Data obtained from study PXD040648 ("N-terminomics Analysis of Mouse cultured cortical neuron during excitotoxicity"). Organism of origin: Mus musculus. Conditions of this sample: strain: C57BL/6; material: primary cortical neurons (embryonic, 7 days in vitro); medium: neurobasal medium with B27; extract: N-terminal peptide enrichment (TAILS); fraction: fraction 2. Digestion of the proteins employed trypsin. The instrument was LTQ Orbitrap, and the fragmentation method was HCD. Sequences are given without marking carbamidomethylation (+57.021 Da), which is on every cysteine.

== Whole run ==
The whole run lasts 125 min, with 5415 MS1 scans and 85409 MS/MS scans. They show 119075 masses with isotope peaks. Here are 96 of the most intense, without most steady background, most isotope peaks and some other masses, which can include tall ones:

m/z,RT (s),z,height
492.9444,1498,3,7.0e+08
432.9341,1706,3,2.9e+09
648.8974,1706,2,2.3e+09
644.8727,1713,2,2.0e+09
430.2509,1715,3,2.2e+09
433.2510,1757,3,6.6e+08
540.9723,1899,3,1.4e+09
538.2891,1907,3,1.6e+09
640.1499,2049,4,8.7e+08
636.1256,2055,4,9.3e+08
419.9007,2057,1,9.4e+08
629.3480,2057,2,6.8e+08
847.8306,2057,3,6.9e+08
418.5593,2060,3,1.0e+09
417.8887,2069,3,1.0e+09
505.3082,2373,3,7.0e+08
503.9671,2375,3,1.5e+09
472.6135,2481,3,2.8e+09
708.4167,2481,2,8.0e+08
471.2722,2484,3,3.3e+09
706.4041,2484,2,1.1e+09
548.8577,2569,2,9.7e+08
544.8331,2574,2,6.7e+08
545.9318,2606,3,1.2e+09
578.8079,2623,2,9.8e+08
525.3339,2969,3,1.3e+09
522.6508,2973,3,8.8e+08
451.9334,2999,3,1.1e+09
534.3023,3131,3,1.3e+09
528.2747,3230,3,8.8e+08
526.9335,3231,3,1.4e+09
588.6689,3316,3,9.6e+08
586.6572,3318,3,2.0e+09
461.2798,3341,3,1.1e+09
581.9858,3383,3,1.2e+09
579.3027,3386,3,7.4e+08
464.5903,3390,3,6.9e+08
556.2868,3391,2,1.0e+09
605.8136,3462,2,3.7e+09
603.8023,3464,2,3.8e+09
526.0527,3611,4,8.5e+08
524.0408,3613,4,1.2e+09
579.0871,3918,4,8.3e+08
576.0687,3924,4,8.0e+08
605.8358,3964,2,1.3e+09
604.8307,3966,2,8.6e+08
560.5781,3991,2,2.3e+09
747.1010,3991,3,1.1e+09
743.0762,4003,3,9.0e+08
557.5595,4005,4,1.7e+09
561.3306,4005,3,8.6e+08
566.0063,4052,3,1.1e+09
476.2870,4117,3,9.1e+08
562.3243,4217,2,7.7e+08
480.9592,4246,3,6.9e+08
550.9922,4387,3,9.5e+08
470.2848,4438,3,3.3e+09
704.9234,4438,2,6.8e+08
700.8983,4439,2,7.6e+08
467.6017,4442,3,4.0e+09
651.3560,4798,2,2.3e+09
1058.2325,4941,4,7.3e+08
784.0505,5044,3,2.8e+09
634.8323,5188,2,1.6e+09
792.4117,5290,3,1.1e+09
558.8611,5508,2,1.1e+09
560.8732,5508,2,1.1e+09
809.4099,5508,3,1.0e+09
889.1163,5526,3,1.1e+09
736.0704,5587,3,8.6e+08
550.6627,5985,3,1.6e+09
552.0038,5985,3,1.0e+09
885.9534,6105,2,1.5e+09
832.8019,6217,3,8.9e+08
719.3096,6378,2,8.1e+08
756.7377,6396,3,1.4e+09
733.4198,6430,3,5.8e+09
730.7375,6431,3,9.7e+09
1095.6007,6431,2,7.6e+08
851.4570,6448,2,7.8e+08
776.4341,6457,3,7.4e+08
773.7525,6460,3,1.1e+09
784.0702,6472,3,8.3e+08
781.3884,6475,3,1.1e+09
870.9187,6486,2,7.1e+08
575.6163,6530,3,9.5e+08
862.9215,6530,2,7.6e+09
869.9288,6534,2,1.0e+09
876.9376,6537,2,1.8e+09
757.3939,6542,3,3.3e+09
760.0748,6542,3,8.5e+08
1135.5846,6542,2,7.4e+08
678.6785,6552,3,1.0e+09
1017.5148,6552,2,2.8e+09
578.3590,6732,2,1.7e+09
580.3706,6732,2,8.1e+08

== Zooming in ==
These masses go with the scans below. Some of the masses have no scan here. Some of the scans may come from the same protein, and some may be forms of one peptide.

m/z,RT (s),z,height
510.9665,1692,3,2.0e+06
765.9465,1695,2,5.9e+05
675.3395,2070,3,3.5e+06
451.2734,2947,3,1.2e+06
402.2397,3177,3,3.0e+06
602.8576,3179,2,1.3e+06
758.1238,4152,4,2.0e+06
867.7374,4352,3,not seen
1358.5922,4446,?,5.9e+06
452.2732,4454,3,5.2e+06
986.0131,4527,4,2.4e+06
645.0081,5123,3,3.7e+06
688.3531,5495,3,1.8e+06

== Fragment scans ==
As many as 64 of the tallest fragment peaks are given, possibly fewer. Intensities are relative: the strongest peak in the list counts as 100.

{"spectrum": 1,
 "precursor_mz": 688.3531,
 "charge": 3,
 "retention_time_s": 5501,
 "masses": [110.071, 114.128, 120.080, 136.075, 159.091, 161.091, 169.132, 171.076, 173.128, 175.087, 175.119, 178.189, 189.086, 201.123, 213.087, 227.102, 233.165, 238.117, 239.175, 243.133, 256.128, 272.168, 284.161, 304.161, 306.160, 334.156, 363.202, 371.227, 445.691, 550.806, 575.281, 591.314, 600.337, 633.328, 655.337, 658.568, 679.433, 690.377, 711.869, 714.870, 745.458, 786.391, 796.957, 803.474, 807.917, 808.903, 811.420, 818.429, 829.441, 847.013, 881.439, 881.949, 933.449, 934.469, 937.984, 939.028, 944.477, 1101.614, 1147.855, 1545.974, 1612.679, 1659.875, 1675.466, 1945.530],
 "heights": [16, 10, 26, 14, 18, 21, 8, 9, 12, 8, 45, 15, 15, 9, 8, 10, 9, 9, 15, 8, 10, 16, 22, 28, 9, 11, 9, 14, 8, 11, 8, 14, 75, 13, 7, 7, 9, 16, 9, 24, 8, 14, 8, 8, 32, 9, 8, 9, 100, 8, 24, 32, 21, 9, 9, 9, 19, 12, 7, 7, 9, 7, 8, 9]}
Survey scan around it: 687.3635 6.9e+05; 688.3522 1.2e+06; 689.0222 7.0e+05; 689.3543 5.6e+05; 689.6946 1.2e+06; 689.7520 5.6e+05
Fragment matches:
175.12,y1+
304.16,y2+
633.33,y5+
829.44,y7+
944.48,y8+
550.81,y9++
600.34,y10++
714.87,y12++
807.92,y13++
881.44,y14++
937.98,y15++
189.09,b2+
811.42,y7-H2O+
171.08,b2-H2O+
284.16,b3-H2O+
161.09,a2+
173.13,SI-CO internal
201.12,SI internal
213.09,DP internal
243.13,IE internal
306.16,FW-CO internal
334.16,FW internal
371.23,DVK(+28.03) internal
120.08,imm F
159.09,imm W
Candidate: TSIFWNDVK(+28.03)DPVSIEER, 90%
Protein: Eukaryotic translation initiation factor 3 subunit B (Eif3b, Q8JZQ9)

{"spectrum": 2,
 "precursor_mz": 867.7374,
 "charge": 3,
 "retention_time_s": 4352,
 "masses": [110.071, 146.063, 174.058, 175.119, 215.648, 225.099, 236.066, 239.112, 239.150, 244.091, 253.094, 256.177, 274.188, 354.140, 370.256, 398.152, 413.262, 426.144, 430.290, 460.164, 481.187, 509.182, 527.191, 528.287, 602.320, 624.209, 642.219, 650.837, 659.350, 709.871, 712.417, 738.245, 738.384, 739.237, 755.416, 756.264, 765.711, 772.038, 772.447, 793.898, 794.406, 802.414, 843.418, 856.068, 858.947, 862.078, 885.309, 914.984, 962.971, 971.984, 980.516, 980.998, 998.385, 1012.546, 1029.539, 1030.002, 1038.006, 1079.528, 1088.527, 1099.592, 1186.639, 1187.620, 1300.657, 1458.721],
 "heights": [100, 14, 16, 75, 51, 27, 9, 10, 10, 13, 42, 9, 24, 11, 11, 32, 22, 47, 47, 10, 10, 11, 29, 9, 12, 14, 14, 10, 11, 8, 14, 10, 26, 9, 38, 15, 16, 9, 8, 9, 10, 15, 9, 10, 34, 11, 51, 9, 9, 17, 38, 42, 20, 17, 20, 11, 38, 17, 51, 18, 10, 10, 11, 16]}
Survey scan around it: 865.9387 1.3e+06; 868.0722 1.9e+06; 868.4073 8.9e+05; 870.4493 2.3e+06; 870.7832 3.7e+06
Fragment matches:
175.12,y1+
430.29,y3+
215.65,y3++
772.45,y7+
602.32,y12++
659.35,y13++
709.87,y14++
738.38,y15++
802.41,y16++
858.95,y17++
1038.01,y20++
1088.53,y21++
174.06,b1+
426.14,b3+
527.19,b4+
642.22,b5+
756.26,b6+
885.31,b7+
998.39,b8+
413.26,y3-NH3+
528.29,y4-NH3+
755.42,y7-NH3+
1012.55,y10-NH3+
1099.59,y11-NH3+
1186.64,y12-NH3+
1300.66,y13-NH3+
650.84,y13-NH3++
1458.72,y15-NH3+
793.90,y16-NH3++
971.98,y19-NH3++
1079.53,y21-H2O++
509.18,b4-H2O+
624.21,b5-H2O+
738.25,b6-H2O+
739.24,b6-NH3+
146.06,a1+
398.15,a3+
862.08,prec-NH3+++
225.10,DH-CO internal
239.11,HT internal
244.09,NE internal
253.09,DH internal
256.18,VR internal
354.14,DHT internal
460.16,TDNE internal
110.07,imm H
794.41,y16-NH3++ 13C
Candidate: (+42.01)-MDHTDNELQGTNSSGSLGGLDVRR, 99%
Protein: E3 ubiquitin-protein ligase Hakai (Cbll1, Q9JIY2)

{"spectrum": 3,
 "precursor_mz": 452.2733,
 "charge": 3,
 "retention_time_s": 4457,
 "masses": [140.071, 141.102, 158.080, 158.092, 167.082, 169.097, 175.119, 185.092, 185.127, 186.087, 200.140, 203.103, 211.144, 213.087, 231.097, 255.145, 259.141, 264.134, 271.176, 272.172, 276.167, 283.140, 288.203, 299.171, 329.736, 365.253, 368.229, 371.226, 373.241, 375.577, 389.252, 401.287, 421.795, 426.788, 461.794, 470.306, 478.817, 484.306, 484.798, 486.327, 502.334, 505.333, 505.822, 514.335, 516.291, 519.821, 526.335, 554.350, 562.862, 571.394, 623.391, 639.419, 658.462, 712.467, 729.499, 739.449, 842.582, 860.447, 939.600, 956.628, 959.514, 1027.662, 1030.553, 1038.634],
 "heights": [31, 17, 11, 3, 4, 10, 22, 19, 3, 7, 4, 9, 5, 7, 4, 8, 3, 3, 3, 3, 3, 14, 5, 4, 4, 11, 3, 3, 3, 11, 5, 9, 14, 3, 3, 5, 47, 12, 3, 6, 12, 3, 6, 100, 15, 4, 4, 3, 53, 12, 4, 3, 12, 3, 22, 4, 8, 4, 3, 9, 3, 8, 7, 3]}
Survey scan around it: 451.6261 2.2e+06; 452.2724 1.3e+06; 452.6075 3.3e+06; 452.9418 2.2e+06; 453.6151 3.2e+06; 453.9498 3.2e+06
Fragment matches:
175.12,y1+
276.17,y2+
389.25,y3+
502.33,y4+
658.46,y5+
329.74,y5++
729.50,y6+
365.25,y6++
842.58,y7+
421.80,y7++
956.63,y8+
478.82,y8++
1027.66,y9+
514.34,y9++
562.86,y10++
375.58,y10+++
231.10,b2+
158.09,y1-NH3+
259.14,y2-NH3+
712.47,y6-NH3+
939.60,y8-NH3+
470.31,y8-NH3++
505.33,y9-H2O++
505.82,y9-NH3++
554.35,y10-NH3++
213.09,b2-H2O+
203.10,a2+
141.10,PA-CO internal
169.10,PA internal
185.13,LA internal
186.09,AN internal
283.14,PAN internal
299.17,ANL internal
623.39,PANLAK(+28.03) internal
Candidate: ETPANLAK(+28.03)LLTR, 45% or ETPANLAK(+28.03)ILTR, 45%
The I/L forms fit the peaks equally well.
Protein: Phenylalanine--tRNA ligase beta subunit (Farsb, Q9WUA2)

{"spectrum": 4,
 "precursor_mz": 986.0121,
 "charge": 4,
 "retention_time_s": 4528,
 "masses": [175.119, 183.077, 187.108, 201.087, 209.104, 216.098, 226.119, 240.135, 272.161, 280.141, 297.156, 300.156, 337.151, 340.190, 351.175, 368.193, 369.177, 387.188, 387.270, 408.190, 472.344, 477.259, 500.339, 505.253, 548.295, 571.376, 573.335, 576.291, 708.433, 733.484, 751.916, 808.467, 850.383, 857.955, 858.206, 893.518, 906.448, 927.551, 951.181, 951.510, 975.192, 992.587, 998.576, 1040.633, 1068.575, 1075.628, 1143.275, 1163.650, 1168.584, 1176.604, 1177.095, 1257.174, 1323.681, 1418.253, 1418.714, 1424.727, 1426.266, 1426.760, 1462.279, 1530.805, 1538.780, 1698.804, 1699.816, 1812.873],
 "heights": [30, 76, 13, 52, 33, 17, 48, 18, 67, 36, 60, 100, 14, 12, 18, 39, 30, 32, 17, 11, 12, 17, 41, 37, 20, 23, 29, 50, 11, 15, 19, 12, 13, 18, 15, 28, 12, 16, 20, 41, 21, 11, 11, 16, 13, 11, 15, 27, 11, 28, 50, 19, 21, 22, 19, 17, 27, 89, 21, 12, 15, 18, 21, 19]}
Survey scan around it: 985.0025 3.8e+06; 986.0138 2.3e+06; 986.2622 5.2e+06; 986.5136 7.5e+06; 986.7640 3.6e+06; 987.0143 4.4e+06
Fragment matches:
175.12,y1+
1176.60,y30+++
201.09,b2+
183.08,b2-H2O+
Candidate: EALVTIRLLDVLCEMTSNTELLGYLQVFPGLM(+15.99)ER picked at isotope +1, 15% or EALVTIRLLDVLCEM(+15.99)TSNTELLGYLQVFPGLMER picked at isotope +1, 15%
Too few site-determining ions to place the modification firmly.
Protein: Ataxin-10 (Atxn10, P28658), if the peptide is right

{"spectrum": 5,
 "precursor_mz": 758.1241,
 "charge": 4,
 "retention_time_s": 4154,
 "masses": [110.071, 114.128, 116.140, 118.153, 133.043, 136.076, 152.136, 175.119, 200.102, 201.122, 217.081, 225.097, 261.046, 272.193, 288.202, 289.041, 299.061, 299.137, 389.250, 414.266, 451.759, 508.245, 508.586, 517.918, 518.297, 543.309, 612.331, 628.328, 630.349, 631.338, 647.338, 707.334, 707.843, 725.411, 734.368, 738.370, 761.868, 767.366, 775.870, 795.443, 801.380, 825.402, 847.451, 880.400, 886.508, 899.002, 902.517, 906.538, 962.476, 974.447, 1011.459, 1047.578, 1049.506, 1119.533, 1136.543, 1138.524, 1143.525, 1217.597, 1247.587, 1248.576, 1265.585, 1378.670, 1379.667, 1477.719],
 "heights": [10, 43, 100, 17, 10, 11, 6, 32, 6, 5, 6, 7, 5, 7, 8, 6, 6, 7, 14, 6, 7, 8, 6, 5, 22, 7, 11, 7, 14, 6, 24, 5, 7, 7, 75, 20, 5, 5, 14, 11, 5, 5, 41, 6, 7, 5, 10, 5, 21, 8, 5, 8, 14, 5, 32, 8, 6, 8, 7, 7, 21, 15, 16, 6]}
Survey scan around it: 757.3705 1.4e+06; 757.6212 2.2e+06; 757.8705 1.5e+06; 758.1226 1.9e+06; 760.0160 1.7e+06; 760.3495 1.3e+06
Fragment matches:
175.12,y1+
288.20,y2+
389.25,y3+
518.30,y4+
647.34,y5+
734.37,y6+
847.45,y7+
962.48,y8+
1049.51,y9+
1136.54,y10+
1265.59,y11+
1378.67,y12+
118.15,a1+
200.10,QA internal
201.12,SL internal
217.08,ES internal
225.10,HS internal
110.07,imm H
133.04,imm C(cam)
1379.67,y12+ 13C
Candidate: (+32.06)-LQAAESLCSAQHSHVIESSDLSEETIR, 90%
Protein: CAP-Gly domain-containing linker protein 2 (Clip2, Q9Z0H8)

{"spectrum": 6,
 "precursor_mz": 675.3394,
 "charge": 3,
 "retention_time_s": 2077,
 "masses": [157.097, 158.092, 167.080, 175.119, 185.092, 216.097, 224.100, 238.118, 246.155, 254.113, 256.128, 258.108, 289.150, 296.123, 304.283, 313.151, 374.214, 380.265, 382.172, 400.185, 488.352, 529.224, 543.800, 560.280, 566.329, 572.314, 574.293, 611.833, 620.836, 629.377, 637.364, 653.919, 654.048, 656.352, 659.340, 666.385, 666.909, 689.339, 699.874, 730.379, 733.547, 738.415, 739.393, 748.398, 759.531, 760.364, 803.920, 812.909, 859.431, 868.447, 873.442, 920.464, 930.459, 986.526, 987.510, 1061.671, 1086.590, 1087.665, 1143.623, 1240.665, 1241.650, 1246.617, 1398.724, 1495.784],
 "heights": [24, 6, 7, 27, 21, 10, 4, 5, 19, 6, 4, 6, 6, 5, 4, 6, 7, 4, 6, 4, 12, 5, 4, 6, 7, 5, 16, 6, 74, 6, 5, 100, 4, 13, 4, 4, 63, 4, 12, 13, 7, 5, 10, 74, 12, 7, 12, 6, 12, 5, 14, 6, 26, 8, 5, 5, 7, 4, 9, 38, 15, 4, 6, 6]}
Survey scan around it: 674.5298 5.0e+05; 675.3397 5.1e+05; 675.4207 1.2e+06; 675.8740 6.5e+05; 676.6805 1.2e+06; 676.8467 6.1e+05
Fragment matches:
175.12,y1+
246.16,y2+
374.21,y3+
560.28,y5+
659.34,y6+
730.38,y7+
859.43,y8+
930.46,y9+
1086.59,y10+
543.80,y10++
1143.62,y11+
572.31,y11++
1240.67,y12+
620.84,y12++
656.35,y13++
1398.72,y14+
699.87,y14++
1495.78,y15+
748.40,y15++
812.91,y16++
920.46,y18++
185.09,b2+
400.19,b4+
529.22,b5+
158.09,y1-NH3+
611.83,y12-H2O++
739.39,y15-H2O++
803.92,y16-H2O++
868.45,y17-NH3++
167.08,b2-H2O+
254.11,b3-H2O+
382.17,b4-H2O+
574.29,b12-H2O++
157.10,a2+
216.10,SQ internal
238.12,PSA-H2O internal
256.13,PSA internal
258.11,QE internal
313.15,PSQ internal
566.33,PSAPGK(+28.03) internal
Candidate: SPSQEPSAPGK(+28.03)AEAVGEQAR, 90%
Protein: Eukaryotic translation initiation factor 3 subunit B (Eif3b, Q8JZQ9)

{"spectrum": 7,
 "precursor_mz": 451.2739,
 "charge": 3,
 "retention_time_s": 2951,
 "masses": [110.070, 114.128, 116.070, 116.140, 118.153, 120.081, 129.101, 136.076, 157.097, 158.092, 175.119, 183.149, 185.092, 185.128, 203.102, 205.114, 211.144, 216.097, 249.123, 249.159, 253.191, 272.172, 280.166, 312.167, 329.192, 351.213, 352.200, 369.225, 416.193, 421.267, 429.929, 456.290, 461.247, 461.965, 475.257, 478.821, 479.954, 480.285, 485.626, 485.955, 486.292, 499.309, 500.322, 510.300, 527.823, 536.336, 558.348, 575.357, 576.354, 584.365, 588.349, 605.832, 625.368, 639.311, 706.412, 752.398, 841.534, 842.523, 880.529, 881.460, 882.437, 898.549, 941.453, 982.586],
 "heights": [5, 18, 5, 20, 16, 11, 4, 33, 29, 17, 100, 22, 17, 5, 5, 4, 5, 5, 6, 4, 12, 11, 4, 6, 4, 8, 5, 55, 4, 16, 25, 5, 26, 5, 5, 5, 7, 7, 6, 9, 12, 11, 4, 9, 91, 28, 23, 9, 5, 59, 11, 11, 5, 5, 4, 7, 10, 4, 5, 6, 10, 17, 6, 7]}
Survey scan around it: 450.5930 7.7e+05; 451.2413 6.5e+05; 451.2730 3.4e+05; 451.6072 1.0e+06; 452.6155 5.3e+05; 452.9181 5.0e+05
Fragment matches:
175.12,y1+
588.35,y5+
841.53,y7+
421.27,y7++
898.55,y8+
499.31,y9++
527.82,y10++
584.37,y11++
185.09,b2+
158.09,y1-NH3+
880.53,y8-H2O+
575.36,y11-H2O++
280.17,b3-H2O+
157.10,a2+
183.15,PL-CO internal
211.14,PL internal
Candidate: SPLGVGPK(+28.03)LNSVR, 90%
Protein: Microtubule cross-linking factor 3 (Mtcl3, Q6NZL0)

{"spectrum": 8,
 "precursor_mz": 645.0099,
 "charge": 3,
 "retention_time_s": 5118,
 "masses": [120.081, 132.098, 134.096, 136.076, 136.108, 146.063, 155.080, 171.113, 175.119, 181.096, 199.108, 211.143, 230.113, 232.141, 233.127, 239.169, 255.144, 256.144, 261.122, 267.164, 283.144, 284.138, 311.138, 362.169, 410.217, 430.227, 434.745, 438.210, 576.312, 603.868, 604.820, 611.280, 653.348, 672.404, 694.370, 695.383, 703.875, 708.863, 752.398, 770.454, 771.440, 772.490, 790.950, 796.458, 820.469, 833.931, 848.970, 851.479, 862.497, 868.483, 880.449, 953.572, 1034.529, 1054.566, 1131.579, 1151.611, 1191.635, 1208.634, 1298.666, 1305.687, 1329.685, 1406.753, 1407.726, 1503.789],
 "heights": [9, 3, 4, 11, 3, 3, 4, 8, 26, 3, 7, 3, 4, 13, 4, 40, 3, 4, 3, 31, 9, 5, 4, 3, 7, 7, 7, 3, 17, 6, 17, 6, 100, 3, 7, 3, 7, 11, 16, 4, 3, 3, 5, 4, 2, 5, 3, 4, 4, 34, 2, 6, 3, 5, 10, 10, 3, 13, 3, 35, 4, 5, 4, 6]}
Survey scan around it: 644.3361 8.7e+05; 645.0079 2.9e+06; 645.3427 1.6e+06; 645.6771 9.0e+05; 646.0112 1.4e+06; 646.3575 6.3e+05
Fragment matches:
175.12,y1+
611.28,y5+
771.44,y6+
868.48,y7+
434.75,y7++
1054.57,y8+
1151.61,y9+
576.31,y9++
1208.63,y10+
604.82,y10++
1305.69,y11+
653.35,y11++
1406.75,y12+
703.88,y12++
1503.79,y13+
752.40,y13++
833.93,y14++
267.16,b2+
430.23,b3+
239.17,a2+
155.08,PG internal
171.11,PT-CO internal
181.10,PT-H2O internal
199.11,PT internal
233.13,YP-CO internal
256.14,PW-CO internal
261.12,YP internal
283.14,FY-CO internal
284.14,PW internal
311.14,FY internal
362.17,YPT internal
438.21,PGPW internal
694.37,PK(+32.06)SFSD internal
120.08,imm F
136.08,imm Y
Candidate: (+32.06)-SFYPTPGPWPK(+32.06)SFSDR, 90%
Protein: Microtubule cross-linking factor 3 (Mtcl3, Q6NZL0)

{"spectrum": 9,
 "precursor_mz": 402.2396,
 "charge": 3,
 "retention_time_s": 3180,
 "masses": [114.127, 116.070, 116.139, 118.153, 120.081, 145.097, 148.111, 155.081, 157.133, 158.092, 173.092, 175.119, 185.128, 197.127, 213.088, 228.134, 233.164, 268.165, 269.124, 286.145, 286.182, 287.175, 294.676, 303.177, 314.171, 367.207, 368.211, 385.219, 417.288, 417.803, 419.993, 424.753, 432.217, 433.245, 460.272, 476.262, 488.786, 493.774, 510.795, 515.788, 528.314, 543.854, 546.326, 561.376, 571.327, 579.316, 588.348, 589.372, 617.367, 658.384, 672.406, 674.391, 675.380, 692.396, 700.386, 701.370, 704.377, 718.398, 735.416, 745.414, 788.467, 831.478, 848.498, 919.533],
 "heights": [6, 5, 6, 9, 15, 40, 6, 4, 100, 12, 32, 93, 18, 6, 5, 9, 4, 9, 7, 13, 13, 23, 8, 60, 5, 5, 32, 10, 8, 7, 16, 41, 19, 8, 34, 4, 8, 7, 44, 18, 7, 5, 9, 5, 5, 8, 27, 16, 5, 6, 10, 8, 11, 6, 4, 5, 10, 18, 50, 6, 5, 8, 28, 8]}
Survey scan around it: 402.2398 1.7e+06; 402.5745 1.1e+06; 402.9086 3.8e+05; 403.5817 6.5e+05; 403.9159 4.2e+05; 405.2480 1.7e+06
Fragment matches:
175.12,y1+
303.18,y2+
432.22,y3+
588.35,y4+
294.68,y4++
735.42,y5+
368.21,y5++
848.50,y6+
424.75,y6++
919.53,y7+
460.27,y7++
510.80,y8++
185.13,b2+
617.37,b6+
158.09,y1-NH3+
831.48,y6-NH3+
268.17,b3-H2O+
157.13,a2+
589.37,a6+
145.10,TA-CO internal
155.08,TA-H2O internal
173.09,TA internal
417.29,LFK(+28.03) internal
433.25,FK(+28.03)E internal
546.33,LFK(+28.03)E internal
120.08,imm F
Candidate: ALTALFK(+28.03)EQR, 90%
Protein: Ataxin-10 (Atxn10, P28658)

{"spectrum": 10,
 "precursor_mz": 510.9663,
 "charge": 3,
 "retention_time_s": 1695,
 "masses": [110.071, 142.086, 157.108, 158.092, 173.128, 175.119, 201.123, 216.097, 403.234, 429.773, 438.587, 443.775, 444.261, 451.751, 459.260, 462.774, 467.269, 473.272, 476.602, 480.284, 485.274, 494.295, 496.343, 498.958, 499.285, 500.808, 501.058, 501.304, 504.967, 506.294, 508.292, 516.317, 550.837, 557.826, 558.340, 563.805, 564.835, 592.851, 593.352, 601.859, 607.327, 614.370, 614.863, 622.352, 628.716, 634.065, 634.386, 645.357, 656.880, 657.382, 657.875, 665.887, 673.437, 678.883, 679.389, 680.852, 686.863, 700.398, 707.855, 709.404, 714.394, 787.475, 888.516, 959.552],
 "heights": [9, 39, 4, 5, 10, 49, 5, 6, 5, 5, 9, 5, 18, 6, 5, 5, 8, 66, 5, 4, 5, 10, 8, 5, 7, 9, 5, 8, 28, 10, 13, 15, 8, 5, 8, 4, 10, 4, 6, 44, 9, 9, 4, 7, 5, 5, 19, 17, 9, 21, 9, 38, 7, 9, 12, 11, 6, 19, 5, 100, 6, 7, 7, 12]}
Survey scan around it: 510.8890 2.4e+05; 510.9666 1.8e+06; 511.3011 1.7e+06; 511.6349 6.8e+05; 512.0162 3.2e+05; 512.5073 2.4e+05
Fragment matches:
175.12,y1+
403.23,y3+
516.32,y4+
645.36,y5+
888.52,y7+
959.55,y8+
480.28,y8++
558.34,y9++
601.86,y10++
665.89,y11++
444.26,y11+++
709.40,y12++
473.27,y12+++
201.12,b2+
443.78,b8++
508.29,b9++
564.84,b10++
614.37,b11++
157.11,y1-H2O+
158.09,y1-NH3+
499.29,y4-NH3+
592.85,y10-H2O++
656.88,y11-H2O++
657.38,y11-NH3++
700.40,y12-H2O++
173.13,a2+
504.97,prec-H2O+++
216.10,SQ internal
Candidate: LSQSK(+28.03)ASK(+28.03)ELVER, 90%
Protein: Eukaryotic translation initiation factor 3 subunit B (Eif3b, Q8JZQ9)

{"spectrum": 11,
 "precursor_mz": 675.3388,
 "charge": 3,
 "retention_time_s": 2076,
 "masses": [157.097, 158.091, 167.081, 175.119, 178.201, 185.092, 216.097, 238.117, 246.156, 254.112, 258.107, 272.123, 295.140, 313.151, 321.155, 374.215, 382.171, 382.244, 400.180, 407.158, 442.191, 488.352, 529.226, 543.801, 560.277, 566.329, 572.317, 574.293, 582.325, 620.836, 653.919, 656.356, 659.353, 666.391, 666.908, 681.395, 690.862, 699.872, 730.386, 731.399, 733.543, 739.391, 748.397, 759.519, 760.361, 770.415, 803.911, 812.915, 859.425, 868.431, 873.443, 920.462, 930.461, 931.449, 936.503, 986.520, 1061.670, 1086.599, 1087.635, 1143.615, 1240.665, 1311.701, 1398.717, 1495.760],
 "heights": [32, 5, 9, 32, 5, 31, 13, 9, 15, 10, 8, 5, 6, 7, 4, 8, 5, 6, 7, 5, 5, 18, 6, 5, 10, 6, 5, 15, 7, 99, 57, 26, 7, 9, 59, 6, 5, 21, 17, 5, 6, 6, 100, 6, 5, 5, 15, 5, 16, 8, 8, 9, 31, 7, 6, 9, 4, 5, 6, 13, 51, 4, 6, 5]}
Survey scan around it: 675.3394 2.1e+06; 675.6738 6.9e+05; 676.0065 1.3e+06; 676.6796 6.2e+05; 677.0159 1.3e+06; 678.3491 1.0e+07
The same precursor as scan 6 and at about the same time. The peaks in common include that scan's y12+, y12++, y13++, y14+, y14++, y15++, y16++ and y18++.
Fragment matches:
175.12,y1+
246.16,y2+
374.22,y3+
560.28,y5+
659.35,y6+
730.39,y7+
859.43,y8+
930.46,y9+
1086.60,y10+
543.80,y10++
1143.62,y11+
572.32,y11++
1240.67,y12+
620.84,y12++
1311.70,y13+
656.36,y13++
1398.72,y14+
699.87,y14++
748.40,y15++
812.92,y16++
920.46,y18++
185.09,b2+
272.12,b3+
400.18,b4+
529.23,b5+
158.09,y1-NH3+
690.86,y14-H2O++
739.39,y15-H2O++
803.91,y16-H2O++
868.43,y17-NH3++
167.08,b2-H2O+
254.11,b3-H2O+
382.17,b4-H2O+
574.29,b12-H2O++
157.10,a2+
216.10,SQ internal
258.11,QE internal
295.14,PSQ-H2O internal
313.15,PSQ internal
382.24,APGK(+28.03) internal
442.19,PSQE internal
566.33,PSAPGK(+28.03) internal
582.33,PGK(+28.03)AEA internal
Candidate: SPSQEPSAPGK(+28.03)AEAVGEQAR, 90%
Protein: Eukaryotic translation initiation factor 3 subunit B (Eif3b, Q8JZQ9)

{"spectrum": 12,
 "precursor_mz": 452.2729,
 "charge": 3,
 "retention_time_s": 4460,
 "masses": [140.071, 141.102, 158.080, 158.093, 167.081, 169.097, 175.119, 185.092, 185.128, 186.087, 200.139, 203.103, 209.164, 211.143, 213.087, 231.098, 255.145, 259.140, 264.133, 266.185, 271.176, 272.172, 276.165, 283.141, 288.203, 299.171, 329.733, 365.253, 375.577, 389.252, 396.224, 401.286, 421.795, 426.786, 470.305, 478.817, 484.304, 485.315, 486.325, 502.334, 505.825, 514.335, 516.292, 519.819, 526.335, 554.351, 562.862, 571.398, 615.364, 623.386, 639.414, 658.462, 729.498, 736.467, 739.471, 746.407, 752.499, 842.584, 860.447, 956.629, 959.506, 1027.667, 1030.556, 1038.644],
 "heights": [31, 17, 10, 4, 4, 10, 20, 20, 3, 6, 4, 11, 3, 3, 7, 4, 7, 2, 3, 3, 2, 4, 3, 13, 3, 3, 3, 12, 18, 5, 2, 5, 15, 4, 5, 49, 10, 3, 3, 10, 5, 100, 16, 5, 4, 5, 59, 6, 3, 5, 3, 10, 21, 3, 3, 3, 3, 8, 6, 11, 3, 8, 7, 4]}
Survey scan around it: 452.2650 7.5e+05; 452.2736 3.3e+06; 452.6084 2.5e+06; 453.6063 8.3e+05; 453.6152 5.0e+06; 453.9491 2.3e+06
Fragment matches:
175.12,y1+
276.17,y2+
389.25,y3+
502.33,y4+
658.46,y5+
329.73,y5++
729.50,y6+
365.25,y6++
842.58,y7+
421.80,y7++
956.63,y8+
478.82,y8++
1027.67,y9+
514.34,y9++
562.86,y10++
375.58,y10+++
231.10,b2+
158.09,y1-NH3+
259.14,y2-NH3+
470.31,y8-NH3++
505.83,y9-NH3++
554.35,y10-NH3++
213.09,b2-H2O+
203.10,a2+
141.10,PA-CO internal
169.10,PA internal
185.13,LA internal
186.09,AN internal
283.14,PAN internal
299.17,ANL internal
396.22,PANL internal
623.39,PANLAK(+28.03) internal
Candidate: ETPANLAK(+28.03)LLTR, 45% or ETPANLAK(+28.03)ILTR, 45%
The I/L forms fit the peaks equally well.
Protein: Phenylalanine--tRNA ligase beta subunit (Farsb, Q9WUA2)

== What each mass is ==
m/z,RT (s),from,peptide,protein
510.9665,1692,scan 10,LSQSK(+28.03)ASK(+28.03)ELVER,Eif3b
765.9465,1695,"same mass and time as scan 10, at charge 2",LSQSK(+28.03)ASK(+28.03)ELVER,Eif3b
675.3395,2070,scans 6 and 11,SPSQEPSAPGK(+28.03)AEAVGEQAR,Eif3b
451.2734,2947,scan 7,SPLGVGPK(+28.03)LNSVR,Mtcl3
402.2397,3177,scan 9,ALTALFK(+28.03)EQR,Atxn10
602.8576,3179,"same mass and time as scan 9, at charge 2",ALTALFK(+28.03)EQR,Atxn10
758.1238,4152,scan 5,(+32.06)-LQAAESLCSAQHSHVIESSDLSEETIR,Clip2
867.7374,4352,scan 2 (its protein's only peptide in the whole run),(+42.01)-MDHTDNELQGTNSSGSLGGLDVRR,Cbll1 (rests on one peptide)
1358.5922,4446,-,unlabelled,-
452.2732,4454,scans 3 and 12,ETPANLAK(+28.03)LLTR (I or L uncertain),Farsb
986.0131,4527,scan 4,EALVTIRLLDVLCEMTSNTELLGYLQVFPGLM(+15.99)ER picked at isotope +1 (only a guess),"Atxn10, if the peptide is right"
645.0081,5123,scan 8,(+32.06)-SFYPTPGPWPK(+32.06)SFSDR,Mtcl3
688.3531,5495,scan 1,TSIFWNDVK(+28.03)DPVSIEER,Eif3b

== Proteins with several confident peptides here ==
- Scans 1, 6, 10 and 11: 3 peptides of Eukaryotic translation initiation factor 3 subunit B (Eif3b, Q8JZQ9). These scans cover residues 88-107, 305-321 and 726-738 of its 803 residues.
- Scans 7 and 8: 2 peptides of Microtubule cross-linking factor 3 (Mtcl3, Q6NZL0). These scans cover residues 59-71 and 795-810 of its 945 residues.